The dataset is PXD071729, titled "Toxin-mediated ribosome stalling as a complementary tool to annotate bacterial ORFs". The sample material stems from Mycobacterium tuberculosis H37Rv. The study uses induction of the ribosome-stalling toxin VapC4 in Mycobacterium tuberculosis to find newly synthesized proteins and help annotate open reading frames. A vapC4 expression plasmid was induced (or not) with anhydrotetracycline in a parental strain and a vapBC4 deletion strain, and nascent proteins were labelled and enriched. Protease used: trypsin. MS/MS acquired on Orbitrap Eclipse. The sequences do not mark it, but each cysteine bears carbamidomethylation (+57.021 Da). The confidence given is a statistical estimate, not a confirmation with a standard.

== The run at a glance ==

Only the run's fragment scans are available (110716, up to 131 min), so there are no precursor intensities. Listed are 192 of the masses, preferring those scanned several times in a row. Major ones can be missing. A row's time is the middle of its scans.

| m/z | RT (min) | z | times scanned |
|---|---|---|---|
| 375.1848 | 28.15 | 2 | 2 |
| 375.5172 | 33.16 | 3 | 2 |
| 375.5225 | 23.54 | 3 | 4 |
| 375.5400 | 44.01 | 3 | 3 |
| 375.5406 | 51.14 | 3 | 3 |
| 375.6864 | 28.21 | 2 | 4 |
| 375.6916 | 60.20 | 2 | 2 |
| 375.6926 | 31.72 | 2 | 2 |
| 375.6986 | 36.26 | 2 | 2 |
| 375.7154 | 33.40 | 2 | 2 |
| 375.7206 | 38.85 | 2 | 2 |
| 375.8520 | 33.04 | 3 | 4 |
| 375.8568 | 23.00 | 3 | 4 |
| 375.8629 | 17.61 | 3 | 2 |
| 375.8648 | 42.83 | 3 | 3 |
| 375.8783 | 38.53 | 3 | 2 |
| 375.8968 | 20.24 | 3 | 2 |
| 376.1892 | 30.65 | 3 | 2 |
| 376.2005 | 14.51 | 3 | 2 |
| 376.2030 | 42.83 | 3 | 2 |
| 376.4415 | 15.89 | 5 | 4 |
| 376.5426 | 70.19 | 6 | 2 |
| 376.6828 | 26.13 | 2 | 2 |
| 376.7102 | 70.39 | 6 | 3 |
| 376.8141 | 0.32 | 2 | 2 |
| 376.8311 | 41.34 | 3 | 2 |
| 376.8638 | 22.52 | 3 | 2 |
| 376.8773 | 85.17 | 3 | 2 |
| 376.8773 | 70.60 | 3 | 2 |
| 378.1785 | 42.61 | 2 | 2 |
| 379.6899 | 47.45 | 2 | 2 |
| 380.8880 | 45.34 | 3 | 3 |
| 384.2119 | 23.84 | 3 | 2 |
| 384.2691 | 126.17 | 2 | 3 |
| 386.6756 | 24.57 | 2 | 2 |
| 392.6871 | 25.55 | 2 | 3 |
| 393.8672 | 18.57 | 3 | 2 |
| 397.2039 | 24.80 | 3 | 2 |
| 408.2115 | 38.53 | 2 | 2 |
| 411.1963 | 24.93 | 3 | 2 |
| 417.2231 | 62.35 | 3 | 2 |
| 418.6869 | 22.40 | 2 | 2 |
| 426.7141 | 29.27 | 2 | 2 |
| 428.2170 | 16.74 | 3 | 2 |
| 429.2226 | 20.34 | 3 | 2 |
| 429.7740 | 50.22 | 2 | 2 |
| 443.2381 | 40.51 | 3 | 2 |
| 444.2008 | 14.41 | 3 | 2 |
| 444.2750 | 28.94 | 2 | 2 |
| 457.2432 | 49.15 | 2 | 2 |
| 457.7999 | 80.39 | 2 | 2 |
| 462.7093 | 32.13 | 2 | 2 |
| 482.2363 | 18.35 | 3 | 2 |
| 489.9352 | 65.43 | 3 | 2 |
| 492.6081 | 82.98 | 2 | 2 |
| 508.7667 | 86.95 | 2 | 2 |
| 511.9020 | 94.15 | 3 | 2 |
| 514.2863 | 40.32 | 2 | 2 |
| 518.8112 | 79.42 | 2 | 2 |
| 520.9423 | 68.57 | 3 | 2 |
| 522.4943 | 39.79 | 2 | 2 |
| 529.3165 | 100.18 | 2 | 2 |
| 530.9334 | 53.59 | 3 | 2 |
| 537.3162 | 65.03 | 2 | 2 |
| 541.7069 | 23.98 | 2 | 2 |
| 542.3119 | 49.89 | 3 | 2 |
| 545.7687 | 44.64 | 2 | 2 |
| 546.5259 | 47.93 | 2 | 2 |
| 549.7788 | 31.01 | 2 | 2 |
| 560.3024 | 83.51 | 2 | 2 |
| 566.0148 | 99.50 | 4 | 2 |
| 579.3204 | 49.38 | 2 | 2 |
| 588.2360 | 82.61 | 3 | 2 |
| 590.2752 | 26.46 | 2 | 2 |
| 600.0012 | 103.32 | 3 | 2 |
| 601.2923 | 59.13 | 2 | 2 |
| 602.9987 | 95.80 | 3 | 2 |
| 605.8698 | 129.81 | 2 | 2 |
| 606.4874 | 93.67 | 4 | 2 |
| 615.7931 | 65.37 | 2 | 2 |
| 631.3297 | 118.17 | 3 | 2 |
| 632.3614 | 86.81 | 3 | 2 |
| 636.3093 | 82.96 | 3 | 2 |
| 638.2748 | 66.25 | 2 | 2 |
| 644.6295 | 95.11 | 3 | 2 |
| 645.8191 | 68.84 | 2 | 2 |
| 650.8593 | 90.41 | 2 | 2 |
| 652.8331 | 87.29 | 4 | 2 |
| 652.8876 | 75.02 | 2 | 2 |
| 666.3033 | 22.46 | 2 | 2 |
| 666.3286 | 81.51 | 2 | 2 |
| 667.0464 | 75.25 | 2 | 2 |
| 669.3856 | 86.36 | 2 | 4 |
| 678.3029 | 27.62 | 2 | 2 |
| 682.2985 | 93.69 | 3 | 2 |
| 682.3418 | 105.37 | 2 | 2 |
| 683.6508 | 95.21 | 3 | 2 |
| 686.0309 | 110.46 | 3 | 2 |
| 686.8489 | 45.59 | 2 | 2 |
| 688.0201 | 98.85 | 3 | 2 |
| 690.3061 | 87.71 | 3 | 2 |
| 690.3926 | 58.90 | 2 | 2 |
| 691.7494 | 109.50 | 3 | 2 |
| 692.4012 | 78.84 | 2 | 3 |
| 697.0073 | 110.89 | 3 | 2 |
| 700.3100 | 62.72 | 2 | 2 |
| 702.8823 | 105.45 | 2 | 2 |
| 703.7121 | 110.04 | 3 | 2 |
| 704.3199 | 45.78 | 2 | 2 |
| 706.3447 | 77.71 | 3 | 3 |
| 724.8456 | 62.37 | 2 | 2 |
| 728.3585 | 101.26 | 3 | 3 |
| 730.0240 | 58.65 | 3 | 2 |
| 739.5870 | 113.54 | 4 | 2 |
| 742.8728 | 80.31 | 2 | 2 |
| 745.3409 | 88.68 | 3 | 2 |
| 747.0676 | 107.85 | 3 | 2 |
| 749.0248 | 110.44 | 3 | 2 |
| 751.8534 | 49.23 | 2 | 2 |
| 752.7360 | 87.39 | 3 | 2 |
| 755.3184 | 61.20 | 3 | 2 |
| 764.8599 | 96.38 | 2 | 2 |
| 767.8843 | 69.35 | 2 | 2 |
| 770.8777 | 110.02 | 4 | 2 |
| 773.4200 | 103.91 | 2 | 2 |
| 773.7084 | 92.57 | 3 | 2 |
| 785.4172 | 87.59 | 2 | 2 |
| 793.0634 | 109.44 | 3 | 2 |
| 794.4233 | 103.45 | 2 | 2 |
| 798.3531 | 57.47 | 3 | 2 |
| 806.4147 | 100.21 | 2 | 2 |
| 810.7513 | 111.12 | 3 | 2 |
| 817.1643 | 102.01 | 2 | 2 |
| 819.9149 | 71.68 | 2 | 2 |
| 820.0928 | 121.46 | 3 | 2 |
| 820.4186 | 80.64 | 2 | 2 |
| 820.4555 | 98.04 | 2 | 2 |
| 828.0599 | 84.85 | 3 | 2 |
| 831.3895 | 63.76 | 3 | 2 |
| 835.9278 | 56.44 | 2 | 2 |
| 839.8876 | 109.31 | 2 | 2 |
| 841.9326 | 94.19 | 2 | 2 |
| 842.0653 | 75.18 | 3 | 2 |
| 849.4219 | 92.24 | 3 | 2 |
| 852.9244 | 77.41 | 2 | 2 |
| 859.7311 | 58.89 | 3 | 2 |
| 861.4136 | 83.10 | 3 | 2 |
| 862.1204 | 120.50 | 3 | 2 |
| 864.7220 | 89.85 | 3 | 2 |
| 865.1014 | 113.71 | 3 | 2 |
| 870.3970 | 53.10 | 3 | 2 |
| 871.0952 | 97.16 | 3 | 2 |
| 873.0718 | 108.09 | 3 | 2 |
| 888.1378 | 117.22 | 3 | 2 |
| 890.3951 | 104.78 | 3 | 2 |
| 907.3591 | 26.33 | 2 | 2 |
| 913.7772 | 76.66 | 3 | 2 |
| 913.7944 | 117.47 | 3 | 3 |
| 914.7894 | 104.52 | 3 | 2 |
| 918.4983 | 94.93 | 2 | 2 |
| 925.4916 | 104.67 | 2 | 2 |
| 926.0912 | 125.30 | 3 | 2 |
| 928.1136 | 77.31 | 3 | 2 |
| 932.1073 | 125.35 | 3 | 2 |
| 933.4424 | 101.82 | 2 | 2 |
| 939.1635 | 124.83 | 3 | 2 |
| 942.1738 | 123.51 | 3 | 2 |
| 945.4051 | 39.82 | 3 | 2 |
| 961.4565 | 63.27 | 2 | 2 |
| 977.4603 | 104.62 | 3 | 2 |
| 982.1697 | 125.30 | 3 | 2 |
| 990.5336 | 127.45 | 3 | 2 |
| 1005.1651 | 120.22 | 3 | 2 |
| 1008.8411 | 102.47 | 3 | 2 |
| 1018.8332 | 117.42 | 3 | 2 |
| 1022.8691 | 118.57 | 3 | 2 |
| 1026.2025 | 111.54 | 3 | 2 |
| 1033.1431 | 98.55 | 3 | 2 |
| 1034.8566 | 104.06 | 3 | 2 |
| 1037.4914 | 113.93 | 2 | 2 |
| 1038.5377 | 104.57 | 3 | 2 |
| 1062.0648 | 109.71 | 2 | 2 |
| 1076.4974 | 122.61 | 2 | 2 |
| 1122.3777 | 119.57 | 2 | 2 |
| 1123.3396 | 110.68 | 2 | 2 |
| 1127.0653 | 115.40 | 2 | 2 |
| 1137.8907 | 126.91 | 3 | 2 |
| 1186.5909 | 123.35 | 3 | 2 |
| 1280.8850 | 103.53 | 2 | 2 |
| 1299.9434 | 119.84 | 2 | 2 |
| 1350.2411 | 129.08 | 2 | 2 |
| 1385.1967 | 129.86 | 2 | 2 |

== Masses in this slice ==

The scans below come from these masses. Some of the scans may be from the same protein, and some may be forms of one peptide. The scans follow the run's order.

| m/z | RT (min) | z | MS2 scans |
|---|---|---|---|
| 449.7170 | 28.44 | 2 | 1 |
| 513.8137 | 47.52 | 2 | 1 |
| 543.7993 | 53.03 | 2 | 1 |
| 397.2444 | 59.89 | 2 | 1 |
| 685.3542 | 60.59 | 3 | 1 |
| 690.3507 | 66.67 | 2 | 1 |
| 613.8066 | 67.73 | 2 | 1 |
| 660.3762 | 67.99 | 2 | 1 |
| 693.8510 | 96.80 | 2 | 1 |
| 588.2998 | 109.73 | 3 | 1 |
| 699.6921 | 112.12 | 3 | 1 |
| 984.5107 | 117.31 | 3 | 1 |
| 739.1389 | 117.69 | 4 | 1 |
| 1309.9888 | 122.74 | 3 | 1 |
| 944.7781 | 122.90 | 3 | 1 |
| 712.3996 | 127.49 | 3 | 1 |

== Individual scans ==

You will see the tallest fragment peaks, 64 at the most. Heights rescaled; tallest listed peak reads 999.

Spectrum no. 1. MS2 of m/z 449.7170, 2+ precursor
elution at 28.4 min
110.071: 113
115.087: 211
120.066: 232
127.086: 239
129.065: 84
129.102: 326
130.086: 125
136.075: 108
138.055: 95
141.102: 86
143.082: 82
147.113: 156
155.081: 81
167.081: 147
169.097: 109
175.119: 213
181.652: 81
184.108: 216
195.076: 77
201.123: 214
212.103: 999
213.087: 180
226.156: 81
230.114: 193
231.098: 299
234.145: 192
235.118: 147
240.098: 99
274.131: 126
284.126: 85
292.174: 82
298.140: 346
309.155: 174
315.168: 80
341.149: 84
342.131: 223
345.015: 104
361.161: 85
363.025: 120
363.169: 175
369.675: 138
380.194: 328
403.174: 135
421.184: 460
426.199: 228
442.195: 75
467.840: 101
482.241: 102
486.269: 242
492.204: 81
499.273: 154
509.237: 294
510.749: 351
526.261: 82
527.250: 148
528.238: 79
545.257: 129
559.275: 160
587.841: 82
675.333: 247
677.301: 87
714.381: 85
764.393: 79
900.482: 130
Assignments: y_2-NH3 = 231.098, y_1 = 120.066, a_2 = 115.087, y_2-H2O = 230.114, y_5-H2O = 527.250, y_5 = 545.257, b_2 = 143.082, y_5-NH3 = 528.238
Peptide call: AAPNPAEQT
ID confidence: 60%
Protein: Conserved protein (Rv0047c, P71704), if the peptide is right

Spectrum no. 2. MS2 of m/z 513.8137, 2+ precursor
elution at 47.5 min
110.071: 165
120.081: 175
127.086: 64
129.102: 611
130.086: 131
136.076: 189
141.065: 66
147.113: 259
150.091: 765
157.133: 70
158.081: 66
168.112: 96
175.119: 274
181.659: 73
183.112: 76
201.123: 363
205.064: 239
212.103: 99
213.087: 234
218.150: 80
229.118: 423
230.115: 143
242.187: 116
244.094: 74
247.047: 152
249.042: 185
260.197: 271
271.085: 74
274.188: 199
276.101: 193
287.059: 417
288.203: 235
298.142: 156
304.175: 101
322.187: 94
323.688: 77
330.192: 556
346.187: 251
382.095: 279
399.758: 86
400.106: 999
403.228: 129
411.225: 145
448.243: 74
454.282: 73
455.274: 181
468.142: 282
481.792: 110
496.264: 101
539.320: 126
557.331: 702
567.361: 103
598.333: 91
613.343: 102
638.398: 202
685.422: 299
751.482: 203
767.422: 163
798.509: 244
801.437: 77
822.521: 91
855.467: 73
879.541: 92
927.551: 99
Assignments: y_5 = 557.331, y_1-H2O = 129.102, b_2 = 229.118, a_2 = 201.123, y_6 = 685.422, y_2 = 260.197, y_1 = 147.113, y_7 = 798.509, y_8-H2O²⁺ = 455.274, b_7 = 767.422, int. PAE = 298.142, int. PAEL = 411.225, y_1-NH3 = 130.086, y_5-H2O = 539.320, y_2-H2O = 242.187, y_8 = 927.551, y_7²⁺ = 399.758
Peptide call: VEIKPAELK
ID confidence: 99%
Protein: Non-homologous end joining protein Ku (mku, P9WKD9)
Likely co-fragmented peptide: M[+15.9949]GALALHVAK (2+, m/z 513.79): b_2 = 205.064, y_2 = 218.150, b_3 = 276.101, y_5 = 567.361, y_6 = 638.398, y_7 = 751.482, y_8 = 822.521, y_9 = 879.541

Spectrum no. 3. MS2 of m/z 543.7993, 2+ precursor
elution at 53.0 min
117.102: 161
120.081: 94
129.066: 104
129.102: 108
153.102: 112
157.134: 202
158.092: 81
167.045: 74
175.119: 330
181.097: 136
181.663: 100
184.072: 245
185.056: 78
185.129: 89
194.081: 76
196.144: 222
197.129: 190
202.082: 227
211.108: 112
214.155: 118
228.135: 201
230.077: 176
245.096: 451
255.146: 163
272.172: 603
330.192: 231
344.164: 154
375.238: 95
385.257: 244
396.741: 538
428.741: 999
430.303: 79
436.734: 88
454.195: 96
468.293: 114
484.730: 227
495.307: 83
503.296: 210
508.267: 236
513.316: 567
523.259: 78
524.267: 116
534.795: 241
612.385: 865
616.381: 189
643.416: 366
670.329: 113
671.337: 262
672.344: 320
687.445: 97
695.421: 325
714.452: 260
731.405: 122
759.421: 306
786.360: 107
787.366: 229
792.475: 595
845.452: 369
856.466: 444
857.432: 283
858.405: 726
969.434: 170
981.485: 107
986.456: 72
Assignments: y_7 = 845.452, y_1 = 175.119, prec-H2O²⁺ = 534.795, y_4 = 503.296, y_5 = 616.381, y_6 = 731.405, a_3 = 214.155, b_2 = 129.066, b_5-NH3 = 454.195, y_3 = 375.238, y_1-NH3 = 158.092
Peptide call: GAINDLQLSR
ID confidence: 90%
Protein: Lipoprotein LpqB (lpqB, P9WK37)

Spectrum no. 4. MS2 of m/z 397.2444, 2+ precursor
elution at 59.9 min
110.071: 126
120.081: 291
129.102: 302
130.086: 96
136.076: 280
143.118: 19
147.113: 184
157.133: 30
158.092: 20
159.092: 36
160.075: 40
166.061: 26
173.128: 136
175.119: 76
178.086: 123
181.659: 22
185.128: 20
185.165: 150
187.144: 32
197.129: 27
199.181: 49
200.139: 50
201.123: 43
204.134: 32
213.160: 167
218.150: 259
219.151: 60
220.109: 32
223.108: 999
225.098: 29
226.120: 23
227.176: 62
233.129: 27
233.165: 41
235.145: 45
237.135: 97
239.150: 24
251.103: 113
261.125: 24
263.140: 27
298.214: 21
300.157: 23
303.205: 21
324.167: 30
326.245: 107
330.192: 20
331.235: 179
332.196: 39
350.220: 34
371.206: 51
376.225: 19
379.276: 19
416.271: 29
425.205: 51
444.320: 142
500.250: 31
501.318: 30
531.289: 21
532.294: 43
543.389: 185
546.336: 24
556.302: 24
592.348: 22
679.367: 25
Assignments: a_2 = 223.108, y_1-H2O = 129.102, Y immonium = 136.076, y_2 = 218.150, y_5 = 543.389, y_1 = 147.113, y_3 = 331.235, int. VL = 213.160, int. VL-CO = 185.165, y_4 = 444.320, b_2 = 251.103, int. VLL = 326.245, y_1-NH3 = 130.086, int. LL = 227.176, y_2 M+1 = 219.151, y_2-H2O = 200.139, int. LL-CO = 199.181, int. YV-CO = 235.145, y_2-NH3 = 201.123, int. LA-CO = 157.133, int. YV = 263.140, int. LLA = 298.214, int. LA = 185.128, int. YVL = 376.225
Peptide call: SYVLLAK
ID confidence: 99%
Protein: Non-homologous end joining protein Ku (mku, P9WKD9)

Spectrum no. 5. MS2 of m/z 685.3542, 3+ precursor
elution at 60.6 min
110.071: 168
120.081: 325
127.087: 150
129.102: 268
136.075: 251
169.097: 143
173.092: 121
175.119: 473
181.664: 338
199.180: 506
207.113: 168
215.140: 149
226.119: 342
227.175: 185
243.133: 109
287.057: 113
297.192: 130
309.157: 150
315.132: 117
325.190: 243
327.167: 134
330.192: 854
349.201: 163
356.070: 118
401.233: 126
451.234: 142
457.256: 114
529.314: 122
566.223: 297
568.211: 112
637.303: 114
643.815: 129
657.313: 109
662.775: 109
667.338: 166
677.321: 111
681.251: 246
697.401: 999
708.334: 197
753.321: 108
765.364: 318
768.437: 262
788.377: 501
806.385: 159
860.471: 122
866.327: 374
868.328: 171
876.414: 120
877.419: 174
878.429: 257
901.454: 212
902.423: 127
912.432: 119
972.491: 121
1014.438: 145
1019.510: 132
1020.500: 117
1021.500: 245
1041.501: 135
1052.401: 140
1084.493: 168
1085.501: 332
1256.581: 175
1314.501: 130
Assignments: y_7 = 697.401, b_7 = 788.377, y_1 = 175.119, int. PAG = 226.119, y_8 = 768.437, b_8 = 901.454, b_10-NH3 = 1084.493, y_7²⁺ = 349.201, b_8²⁺ = 451.234, int. PAGT = 327.167, b_12²⁺ = 643.815, y_5 = 529.314, b_9 = 972.491, int. QAD = 315.132
Peptide call: RM[+15.9949]QADGLIAENAAPAGTPVR
ID confidence: 90%
Protein: Conserved protein (Rv0047c, P71704)

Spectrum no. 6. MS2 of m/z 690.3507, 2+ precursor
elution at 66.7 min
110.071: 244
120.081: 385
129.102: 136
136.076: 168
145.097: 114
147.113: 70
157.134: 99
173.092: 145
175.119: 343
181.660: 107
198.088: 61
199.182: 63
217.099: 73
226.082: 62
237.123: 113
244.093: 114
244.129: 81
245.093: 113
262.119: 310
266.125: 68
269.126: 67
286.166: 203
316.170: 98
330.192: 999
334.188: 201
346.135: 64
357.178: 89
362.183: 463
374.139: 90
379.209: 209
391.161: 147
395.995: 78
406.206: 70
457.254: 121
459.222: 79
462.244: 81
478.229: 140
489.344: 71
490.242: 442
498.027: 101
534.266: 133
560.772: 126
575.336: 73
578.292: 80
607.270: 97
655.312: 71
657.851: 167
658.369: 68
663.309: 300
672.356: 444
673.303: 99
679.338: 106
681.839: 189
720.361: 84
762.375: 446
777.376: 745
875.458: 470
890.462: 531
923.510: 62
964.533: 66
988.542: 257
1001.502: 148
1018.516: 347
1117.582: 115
Assignments: y_7 = 777.376, y_8 = 890.462, b_3 = 362.183, b_4 = 490.242, y_9 = 1018.516, y_1 = 175.119, H immonium = 110.071, int. LHQ = 379.209, a_3 = 334.188, prec-NH3²⁺ = 681.839, y_9-NH3 = 1001.502, y_4 = 478.229, y_5 = 607.270, y_6 = 720.361, a_4 = 462.244, y_10²⁺ = 578.292
Peptide call: [-17.0265]-QLHQLGLESSER
ID confidence: 99%
Protein: Conserved protein (Rv0047c, P71704)
Likely co-fragmented peptide: FNELLVEQGSSR (2+, m/z 689.85): b_2 = 262.119, b_3 = 391.161, y_4 = 406.206, y_5 = 534.266, y_6 = 663.309, y_7 = 762.375, y_8 = 875.458, y_9 = 988.542, y_10 = 1117.582

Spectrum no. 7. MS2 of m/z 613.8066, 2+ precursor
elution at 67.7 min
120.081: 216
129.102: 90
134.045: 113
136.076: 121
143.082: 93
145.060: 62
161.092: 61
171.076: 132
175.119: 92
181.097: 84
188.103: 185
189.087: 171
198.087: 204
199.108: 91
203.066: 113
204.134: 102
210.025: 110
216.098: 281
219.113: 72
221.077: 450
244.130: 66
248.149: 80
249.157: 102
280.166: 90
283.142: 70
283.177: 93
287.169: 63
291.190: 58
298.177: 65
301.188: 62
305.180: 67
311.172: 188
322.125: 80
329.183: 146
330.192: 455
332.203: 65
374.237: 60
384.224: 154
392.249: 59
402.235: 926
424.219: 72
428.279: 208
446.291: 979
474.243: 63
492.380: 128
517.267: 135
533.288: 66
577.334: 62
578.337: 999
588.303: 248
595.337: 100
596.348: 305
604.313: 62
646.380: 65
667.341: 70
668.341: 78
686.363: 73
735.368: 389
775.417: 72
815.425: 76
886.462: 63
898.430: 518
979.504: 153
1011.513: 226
Assignments: y_4 = 402.235, y_8 = 898.430, y_7 = 735.368, b_2 = 216.098, y_6 = 588.303, y_9 = 1011.513, F immonium = 120.081, b_2-H2O = 198.087, b_3-H2O = 311.172, a_2 = 188.103, y_4-H2O = 384.224, b_3 = 329.183, y_5 = 517.267, Y immonium = 136.076, y_2 = 204.134, y_1-H2O = 129.102, y_3 = 305.180, y_3-H2O = 287.169, a_3 = 301.188
Peptide call: NTLYFADPTGK
ID confidence: 99%
Protein: Lipoprotein LpqB (lpqB, P9WK37)

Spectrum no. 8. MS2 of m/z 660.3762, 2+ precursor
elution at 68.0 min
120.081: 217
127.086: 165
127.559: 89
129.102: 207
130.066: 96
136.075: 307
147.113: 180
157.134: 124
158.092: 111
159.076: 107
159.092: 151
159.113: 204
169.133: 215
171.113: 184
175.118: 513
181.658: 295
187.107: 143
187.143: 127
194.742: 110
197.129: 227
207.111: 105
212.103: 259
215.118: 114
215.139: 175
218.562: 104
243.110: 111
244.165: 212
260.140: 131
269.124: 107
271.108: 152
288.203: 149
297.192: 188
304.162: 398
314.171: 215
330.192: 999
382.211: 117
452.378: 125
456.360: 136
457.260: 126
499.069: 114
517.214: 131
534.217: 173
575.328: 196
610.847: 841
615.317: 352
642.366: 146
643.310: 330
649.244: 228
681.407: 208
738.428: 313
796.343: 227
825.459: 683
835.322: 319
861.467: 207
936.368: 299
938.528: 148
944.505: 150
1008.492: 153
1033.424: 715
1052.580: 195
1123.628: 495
Assignments: y_8 = 825.459, y_1 = 175.118, y_7 = 738.428, y_6 = 681.407, y_12²⁺ = 575.328, y_11 = 1052.580, b_2 = 171.113, y_9 = 938.528, b_5 = 382.211, y_1-NH3 = 158.092
Peptide call: LGPGGISGPPLAQR
ID confidence: 99%
Protein: Dihydroorotate dehydrogenase (quinone) (pyrD, P9WHL1)

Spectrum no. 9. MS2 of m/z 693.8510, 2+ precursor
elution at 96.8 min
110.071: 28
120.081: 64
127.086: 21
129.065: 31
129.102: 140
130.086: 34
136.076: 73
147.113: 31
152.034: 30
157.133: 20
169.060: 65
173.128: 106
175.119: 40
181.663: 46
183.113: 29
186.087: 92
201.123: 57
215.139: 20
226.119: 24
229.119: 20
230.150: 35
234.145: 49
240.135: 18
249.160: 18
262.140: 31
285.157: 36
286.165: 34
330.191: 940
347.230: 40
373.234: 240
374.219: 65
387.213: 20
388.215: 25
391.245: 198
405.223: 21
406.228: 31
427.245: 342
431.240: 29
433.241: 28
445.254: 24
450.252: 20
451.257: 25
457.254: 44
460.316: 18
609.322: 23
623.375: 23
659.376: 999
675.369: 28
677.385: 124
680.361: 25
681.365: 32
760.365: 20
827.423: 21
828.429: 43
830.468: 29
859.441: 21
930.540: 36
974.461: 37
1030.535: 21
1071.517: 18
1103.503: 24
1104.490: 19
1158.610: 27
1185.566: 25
Assignments: y_1-H2O = 129.102, F immonium = 120.081, y_8 = 974.461, y_1-NH3 = 130.086, y_1 = 147.113, y_3 = 431.240, H immonium = 110.071, y_9 = 1103.503, b_6-H2O = 609.322, y_7 = 859.441, y_6 = 760.365
Peptide call: IGLEDVEEAFHK
ID confidence: 90%
Protein: S-nitrosomycothiol reductase MscR (mscR, O53533)

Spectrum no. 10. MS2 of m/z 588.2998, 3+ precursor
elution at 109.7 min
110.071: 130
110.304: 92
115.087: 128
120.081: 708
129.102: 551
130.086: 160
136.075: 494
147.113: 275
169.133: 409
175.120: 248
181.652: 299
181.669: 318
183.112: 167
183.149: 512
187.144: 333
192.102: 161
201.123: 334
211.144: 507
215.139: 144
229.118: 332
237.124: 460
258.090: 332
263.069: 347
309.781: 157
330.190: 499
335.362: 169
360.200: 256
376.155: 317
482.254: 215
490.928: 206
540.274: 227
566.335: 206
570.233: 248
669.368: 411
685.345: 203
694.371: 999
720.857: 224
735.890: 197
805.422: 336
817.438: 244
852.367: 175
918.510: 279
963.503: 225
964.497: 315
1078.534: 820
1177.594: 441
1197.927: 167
Assignments: y_13²⁺ = 694.371, y_10 = 1078.534, F immonium = 120.081, y_1-H2O = 129.102, y_11 = 1177.594, y_7 = 669.368, a_2 = 201.123, b_2 = 229.118, b_3 = 376.155, y_1 = 147.113, y_9 = 963.503, y_9²⁺ = 482.254, y_1-NH3 = 130.086, H immonium = 110.071
Peptide call: LDM[+15.9949]PLVDFFSHGGALK
ID confidence: 90%
Protein: S-nitrosomycothiol reductase MscR (mscR, O53533)

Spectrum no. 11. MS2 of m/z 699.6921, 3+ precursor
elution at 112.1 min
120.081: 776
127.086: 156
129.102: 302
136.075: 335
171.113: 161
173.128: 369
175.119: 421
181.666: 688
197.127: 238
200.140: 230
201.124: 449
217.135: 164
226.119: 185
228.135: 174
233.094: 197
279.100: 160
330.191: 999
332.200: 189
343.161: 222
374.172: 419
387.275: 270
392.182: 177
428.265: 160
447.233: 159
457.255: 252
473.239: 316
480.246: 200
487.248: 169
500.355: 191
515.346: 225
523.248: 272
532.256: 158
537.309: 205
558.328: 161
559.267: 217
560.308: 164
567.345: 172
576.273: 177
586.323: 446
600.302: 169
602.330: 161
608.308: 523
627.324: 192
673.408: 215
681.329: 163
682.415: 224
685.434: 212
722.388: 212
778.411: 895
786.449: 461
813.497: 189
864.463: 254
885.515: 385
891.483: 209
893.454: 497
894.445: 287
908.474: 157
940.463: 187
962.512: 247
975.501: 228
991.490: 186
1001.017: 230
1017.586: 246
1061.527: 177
Assignments: y_8 = 778.411, F immonium = 120.081, y_6 = 608.308, y_1-H2O = 129.102, y_10 = 962.512, y_9 = 891.483, y_4 = 480.246, b_2 = 233.094, b_4 = 447.233
Peptide call: MTLTDGTELTAALGIGAFADK isolated at M+1
ID confidence: 90%
Protein: S-nitrosomycothiol reductase MscR (mscR, O53533)

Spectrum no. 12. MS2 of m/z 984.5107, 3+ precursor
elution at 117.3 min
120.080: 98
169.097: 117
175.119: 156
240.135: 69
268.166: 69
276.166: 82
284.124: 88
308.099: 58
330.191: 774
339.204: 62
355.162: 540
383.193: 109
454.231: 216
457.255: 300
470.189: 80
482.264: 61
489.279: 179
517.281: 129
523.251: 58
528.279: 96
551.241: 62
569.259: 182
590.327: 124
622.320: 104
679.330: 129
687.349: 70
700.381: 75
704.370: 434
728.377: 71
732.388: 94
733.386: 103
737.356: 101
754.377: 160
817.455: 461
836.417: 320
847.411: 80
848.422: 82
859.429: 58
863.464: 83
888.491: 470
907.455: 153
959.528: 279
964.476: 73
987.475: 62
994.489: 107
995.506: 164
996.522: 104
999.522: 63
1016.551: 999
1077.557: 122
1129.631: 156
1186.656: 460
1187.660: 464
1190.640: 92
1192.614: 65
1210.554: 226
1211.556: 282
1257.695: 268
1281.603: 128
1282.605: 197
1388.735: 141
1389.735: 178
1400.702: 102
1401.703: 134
Assignments: y_11 = 1016.551, int. DPAA = 355.162, y_9 = 888.491, y_13 M+1 = 1187.660, y_8 = 817.455, y_13 = 1186.656, y_7 = 704.370, b_9 = 836.417, y_10 = 959.528, y_14 = 1257.695, b_5 = 454.231, b_6 = 569.259, y_5 = 489.279, y_15 M+1 = 1389.735, y_1 = 175.119, y_12 = 1129.631, b_10 = 907.455, y_15 = 1388.735, y_6 = 590.327, b_12 = 1077.557, int. PA = 169.097, b_4 = 383.193, b_13 = 1190.640, int. DPA = 284.124, y_2 = 276.166, b_11 = 964.476, y_7-NH3 = 687.349, int. PAV = 268.166, int. PAA = 240.135, y_11-NH3 = 999.522, int. PAVA = 339.204, int. PAADPA = 523.251
Peptide call: VDPAADPAVAGLLGCGVMAGLGAAINTGGVTR
ID confidence: 99%
Protein: S-nitrosomycothiol reductase MscR (mscR, O53533)
Likely co-fragmented peptide: ERELPEPDDEFAQLASEFDSIDELR (3+, m/z 984.13): b_4 = 528.279, y_6 = 732.388, b_6 = 754.377, y_8 = 994.489, y_10 = 1210.554, y_11 = 1281.603

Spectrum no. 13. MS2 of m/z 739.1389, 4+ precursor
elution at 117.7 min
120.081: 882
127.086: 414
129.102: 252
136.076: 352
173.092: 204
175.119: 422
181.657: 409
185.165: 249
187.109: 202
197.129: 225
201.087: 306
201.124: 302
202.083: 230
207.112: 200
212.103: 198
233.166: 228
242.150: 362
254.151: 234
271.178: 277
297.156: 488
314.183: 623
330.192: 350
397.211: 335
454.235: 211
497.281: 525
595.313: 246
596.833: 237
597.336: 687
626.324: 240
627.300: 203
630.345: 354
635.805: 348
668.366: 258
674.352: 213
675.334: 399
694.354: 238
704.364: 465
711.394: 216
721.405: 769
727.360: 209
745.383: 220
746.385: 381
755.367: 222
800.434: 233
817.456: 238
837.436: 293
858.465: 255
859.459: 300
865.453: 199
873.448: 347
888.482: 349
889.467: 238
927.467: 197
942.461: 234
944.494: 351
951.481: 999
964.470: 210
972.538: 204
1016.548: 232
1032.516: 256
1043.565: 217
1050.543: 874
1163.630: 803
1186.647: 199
Assignments: y_7 = 704.364, y_1 = 175.119, y_9 = 888.482, y_8 = 817.456, y_8-NH3 = 800.434, y_11 = 1016.548, b_5 = 454.235, b_11 = 964.470, a_2 = 187.109, y_13 = 1186.647
Peptide call: VDPAADPAVAGLLGCGVMAGLGAAINTGGVTR isolated at M+2
ID confidence: 90%
Protein: S-nitrosomycothiol reductase MscR (mscR, O53533)

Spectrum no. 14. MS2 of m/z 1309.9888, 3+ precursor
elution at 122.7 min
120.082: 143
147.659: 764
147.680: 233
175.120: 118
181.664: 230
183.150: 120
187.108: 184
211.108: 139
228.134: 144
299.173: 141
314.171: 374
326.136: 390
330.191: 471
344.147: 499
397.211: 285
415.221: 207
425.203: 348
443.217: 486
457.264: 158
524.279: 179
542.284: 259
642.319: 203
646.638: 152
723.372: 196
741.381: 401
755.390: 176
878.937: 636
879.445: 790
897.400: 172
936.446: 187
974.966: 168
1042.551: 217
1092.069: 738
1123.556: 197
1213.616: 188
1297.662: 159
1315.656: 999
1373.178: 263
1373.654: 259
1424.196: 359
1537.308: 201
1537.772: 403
Assignments: y_24²⁺ = 1315.656, y_15²⁺ M+1 = 879.445, y_19²⁺ = 1092.069, y_15²⁺ = 878.937, b_3 = 344.147, b_4 = 443.217, b_7 = 741.381, b_3-H2O = 326.136, y_5²⁺ = 314.171, b_4-H2O = 425.203, y_25²⁺ = 1373.178, b_5 = 542.284, y_11 = 1373.654, y_18²⁺ = 1042.551, a_4 = 415.221, b_7-H2O = 723.372, y_22²⁺ = 1213.616, y_16²⁺ = 936.446, b_5-H2O = 524.279, y_6 = 755.390, b_13 = 1297.662, int. VQ = 228.134, F immonium = 120.082, int. VQA = 299.173, b_2-H2O = 211.108, y_1 = 175.120
Peptide call: EVDVVQAIGGLTDGFGADVVIDAVGRPETYQQAFYAR isolated at M+1
ID confidence: 90%
Protein: S-nitrosomycothiol reductase MscR (mscR, O53533)

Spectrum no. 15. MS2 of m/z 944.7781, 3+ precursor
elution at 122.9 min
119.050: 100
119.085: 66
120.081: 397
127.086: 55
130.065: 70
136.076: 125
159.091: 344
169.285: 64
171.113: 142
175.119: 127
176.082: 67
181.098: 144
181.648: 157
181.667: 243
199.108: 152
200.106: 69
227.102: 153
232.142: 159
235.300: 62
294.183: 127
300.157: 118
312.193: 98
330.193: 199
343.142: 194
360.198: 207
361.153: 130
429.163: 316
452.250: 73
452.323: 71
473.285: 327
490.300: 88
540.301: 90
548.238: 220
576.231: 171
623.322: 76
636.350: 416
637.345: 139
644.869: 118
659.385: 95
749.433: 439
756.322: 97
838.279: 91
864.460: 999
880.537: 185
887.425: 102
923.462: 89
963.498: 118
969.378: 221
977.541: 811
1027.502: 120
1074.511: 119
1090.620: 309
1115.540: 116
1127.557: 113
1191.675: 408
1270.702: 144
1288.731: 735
Assignments: y_7 = 864.460, y_8 = 977.541, y_11 = 1288.731, y_6 = 749.433, y_5 = 636.350, y_10 = 1191.675, F immonium = 120.081, W immonium = 159.091, y_4 = 473.285, int. PESD = 429.163, y_9 = 1090.620, b_8 = 969.378, y_3 = 360.198, b_3-H2O = 343.142, int. PESDF = 576.231, y_2 = 232.142, int. PE = 227.102, int. PT = 199.108, int. PT-H2O = 181.098, int. PT-CO = 171.113, b_3 = 361.153, int. PTL-H2O = 294.183, y_1 = 175.119, Y immonium = 136.076, y_11²⁺ = 644.869, int. PTL = 312.193, b_7-H2O = 838.279, int. PTLID = 540.301
Peptide call: SSWYGDCLPESDFPTLIDLYLQGR
ID confidence: 99%
Protein: S-nitrosomycothiol reductase MscR (mscR, O53533)

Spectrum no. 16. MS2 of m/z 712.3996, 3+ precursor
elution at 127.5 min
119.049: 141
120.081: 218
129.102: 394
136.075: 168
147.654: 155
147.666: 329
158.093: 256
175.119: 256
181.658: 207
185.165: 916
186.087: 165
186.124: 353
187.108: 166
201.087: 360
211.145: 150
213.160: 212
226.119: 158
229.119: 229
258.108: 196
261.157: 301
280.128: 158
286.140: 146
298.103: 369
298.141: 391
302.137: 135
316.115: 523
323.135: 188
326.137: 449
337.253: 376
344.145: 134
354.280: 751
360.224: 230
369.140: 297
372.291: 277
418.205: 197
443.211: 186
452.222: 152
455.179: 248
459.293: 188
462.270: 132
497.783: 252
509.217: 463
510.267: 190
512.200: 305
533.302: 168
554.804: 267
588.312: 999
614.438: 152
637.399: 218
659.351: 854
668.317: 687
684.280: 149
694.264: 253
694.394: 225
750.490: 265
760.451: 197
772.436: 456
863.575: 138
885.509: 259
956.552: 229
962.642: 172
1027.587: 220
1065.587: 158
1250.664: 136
Assignments: y_5 = 588.312, y_6 = 659.351, y_7 = 772.436, y_8 = 885.509, a_2 = 158.093, y_1 = 175.119, y_9 = 956.552, y_10 = 1027.587, y_3 = 418.205, b_6 = 510.267, b_2 = 186.087, int. PAG = 226.119, b_14 = 1250.664, int. TAE = 302.137
Peptide call: NAPAGVLITAEAAALLAGLQDR
ID confidence: 90%
Protein: DUF779 domain-containing protein (Rv0459, O53744)

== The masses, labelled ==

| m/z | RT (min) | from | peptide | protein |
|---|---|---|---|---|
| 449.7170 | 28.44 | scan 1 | AAPNPAEQT (uncertain) | Conserved protein (P71704), if the peptide is right |
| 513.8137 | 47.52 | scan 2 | VEIKPAELK | mku |
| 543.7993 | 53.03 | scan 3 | GAINDLQLSR | lpqB |
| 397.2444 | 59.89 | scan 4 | SYVLLAK | mku |
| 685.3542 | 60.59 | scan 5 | RM[+15.9949]QADGLIAENAAPAGTPVR | Conserved protein (P71704) |
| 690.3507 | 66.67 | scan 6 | [-17.0265]-QLHQLGLESSER | Conserved protein (P71704) |
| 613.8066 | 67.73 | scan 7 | NTLYFADPTGK | lpqB |
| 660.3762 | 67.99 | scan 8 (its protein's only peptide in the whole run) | LGPGGISGPPLAQR | pyrD (rests on one peptide) |
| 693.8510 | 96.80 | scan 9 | IGLEDVEEAFHK | mscR |
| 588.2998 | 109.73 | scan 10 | LDM[+15.9949]PLVDFFSHGGALK | mscR |
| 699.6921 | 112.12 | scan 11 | MTLTDGTELTAALGIGAFADK isolated at M+1 | mscR |
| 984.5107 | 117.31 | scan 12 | VDPAADPAVAGLLGCGVMAGLGAAINTGGVTR | mscR |
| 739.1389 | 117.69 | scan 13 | VDPAADPAVAGLLGCGVMAGLGAAINTGGVTR isolated at M+2 | mscR |
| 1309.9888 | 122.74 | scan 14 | EVDVVQAIGGLTDGFGADVVIDAVGRPETYQQAFYAR isolated at M+1 | mscR |
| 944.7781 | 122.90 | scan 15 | SSWYGDCLPESDFPTLIDLYLQGR | mscR |
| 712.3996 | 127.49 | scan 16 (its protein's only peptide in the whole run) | NAPAGVLITAEAAALLAGLQDR | DUF779 domain-containing protein (O53744) (rests on one peptide) |

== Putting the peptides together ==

- Scans 2 and 4: 2 peptides of Non-homologous end joining protein Ku (mku, P9WKD9). These scans cover residues 121-127 and 185-193 of its 273 residues.
- Scans 3 and 7: 2 peptides of Lipoprotein LpqB (lpqB, P9WK37). These scans cover residues 171-181 and 445-454 of its 587 residues.
- Scans 5 and 6: 2 peptides of Conserved protein (Rv0047c, P71704). These scans cover residues 45-64 and 147-158 of its 180 residues. Scan 1 may belong here too.
- Scans 9, 10, 11, 12, 13, 14 and 15: 6 peptides of S-nitrosomycothiol reductase MscR (mscR, O53533). These scans cover residues 117-137, 148-179, 233-269, 287-326 and 337-348 of its 361 residues.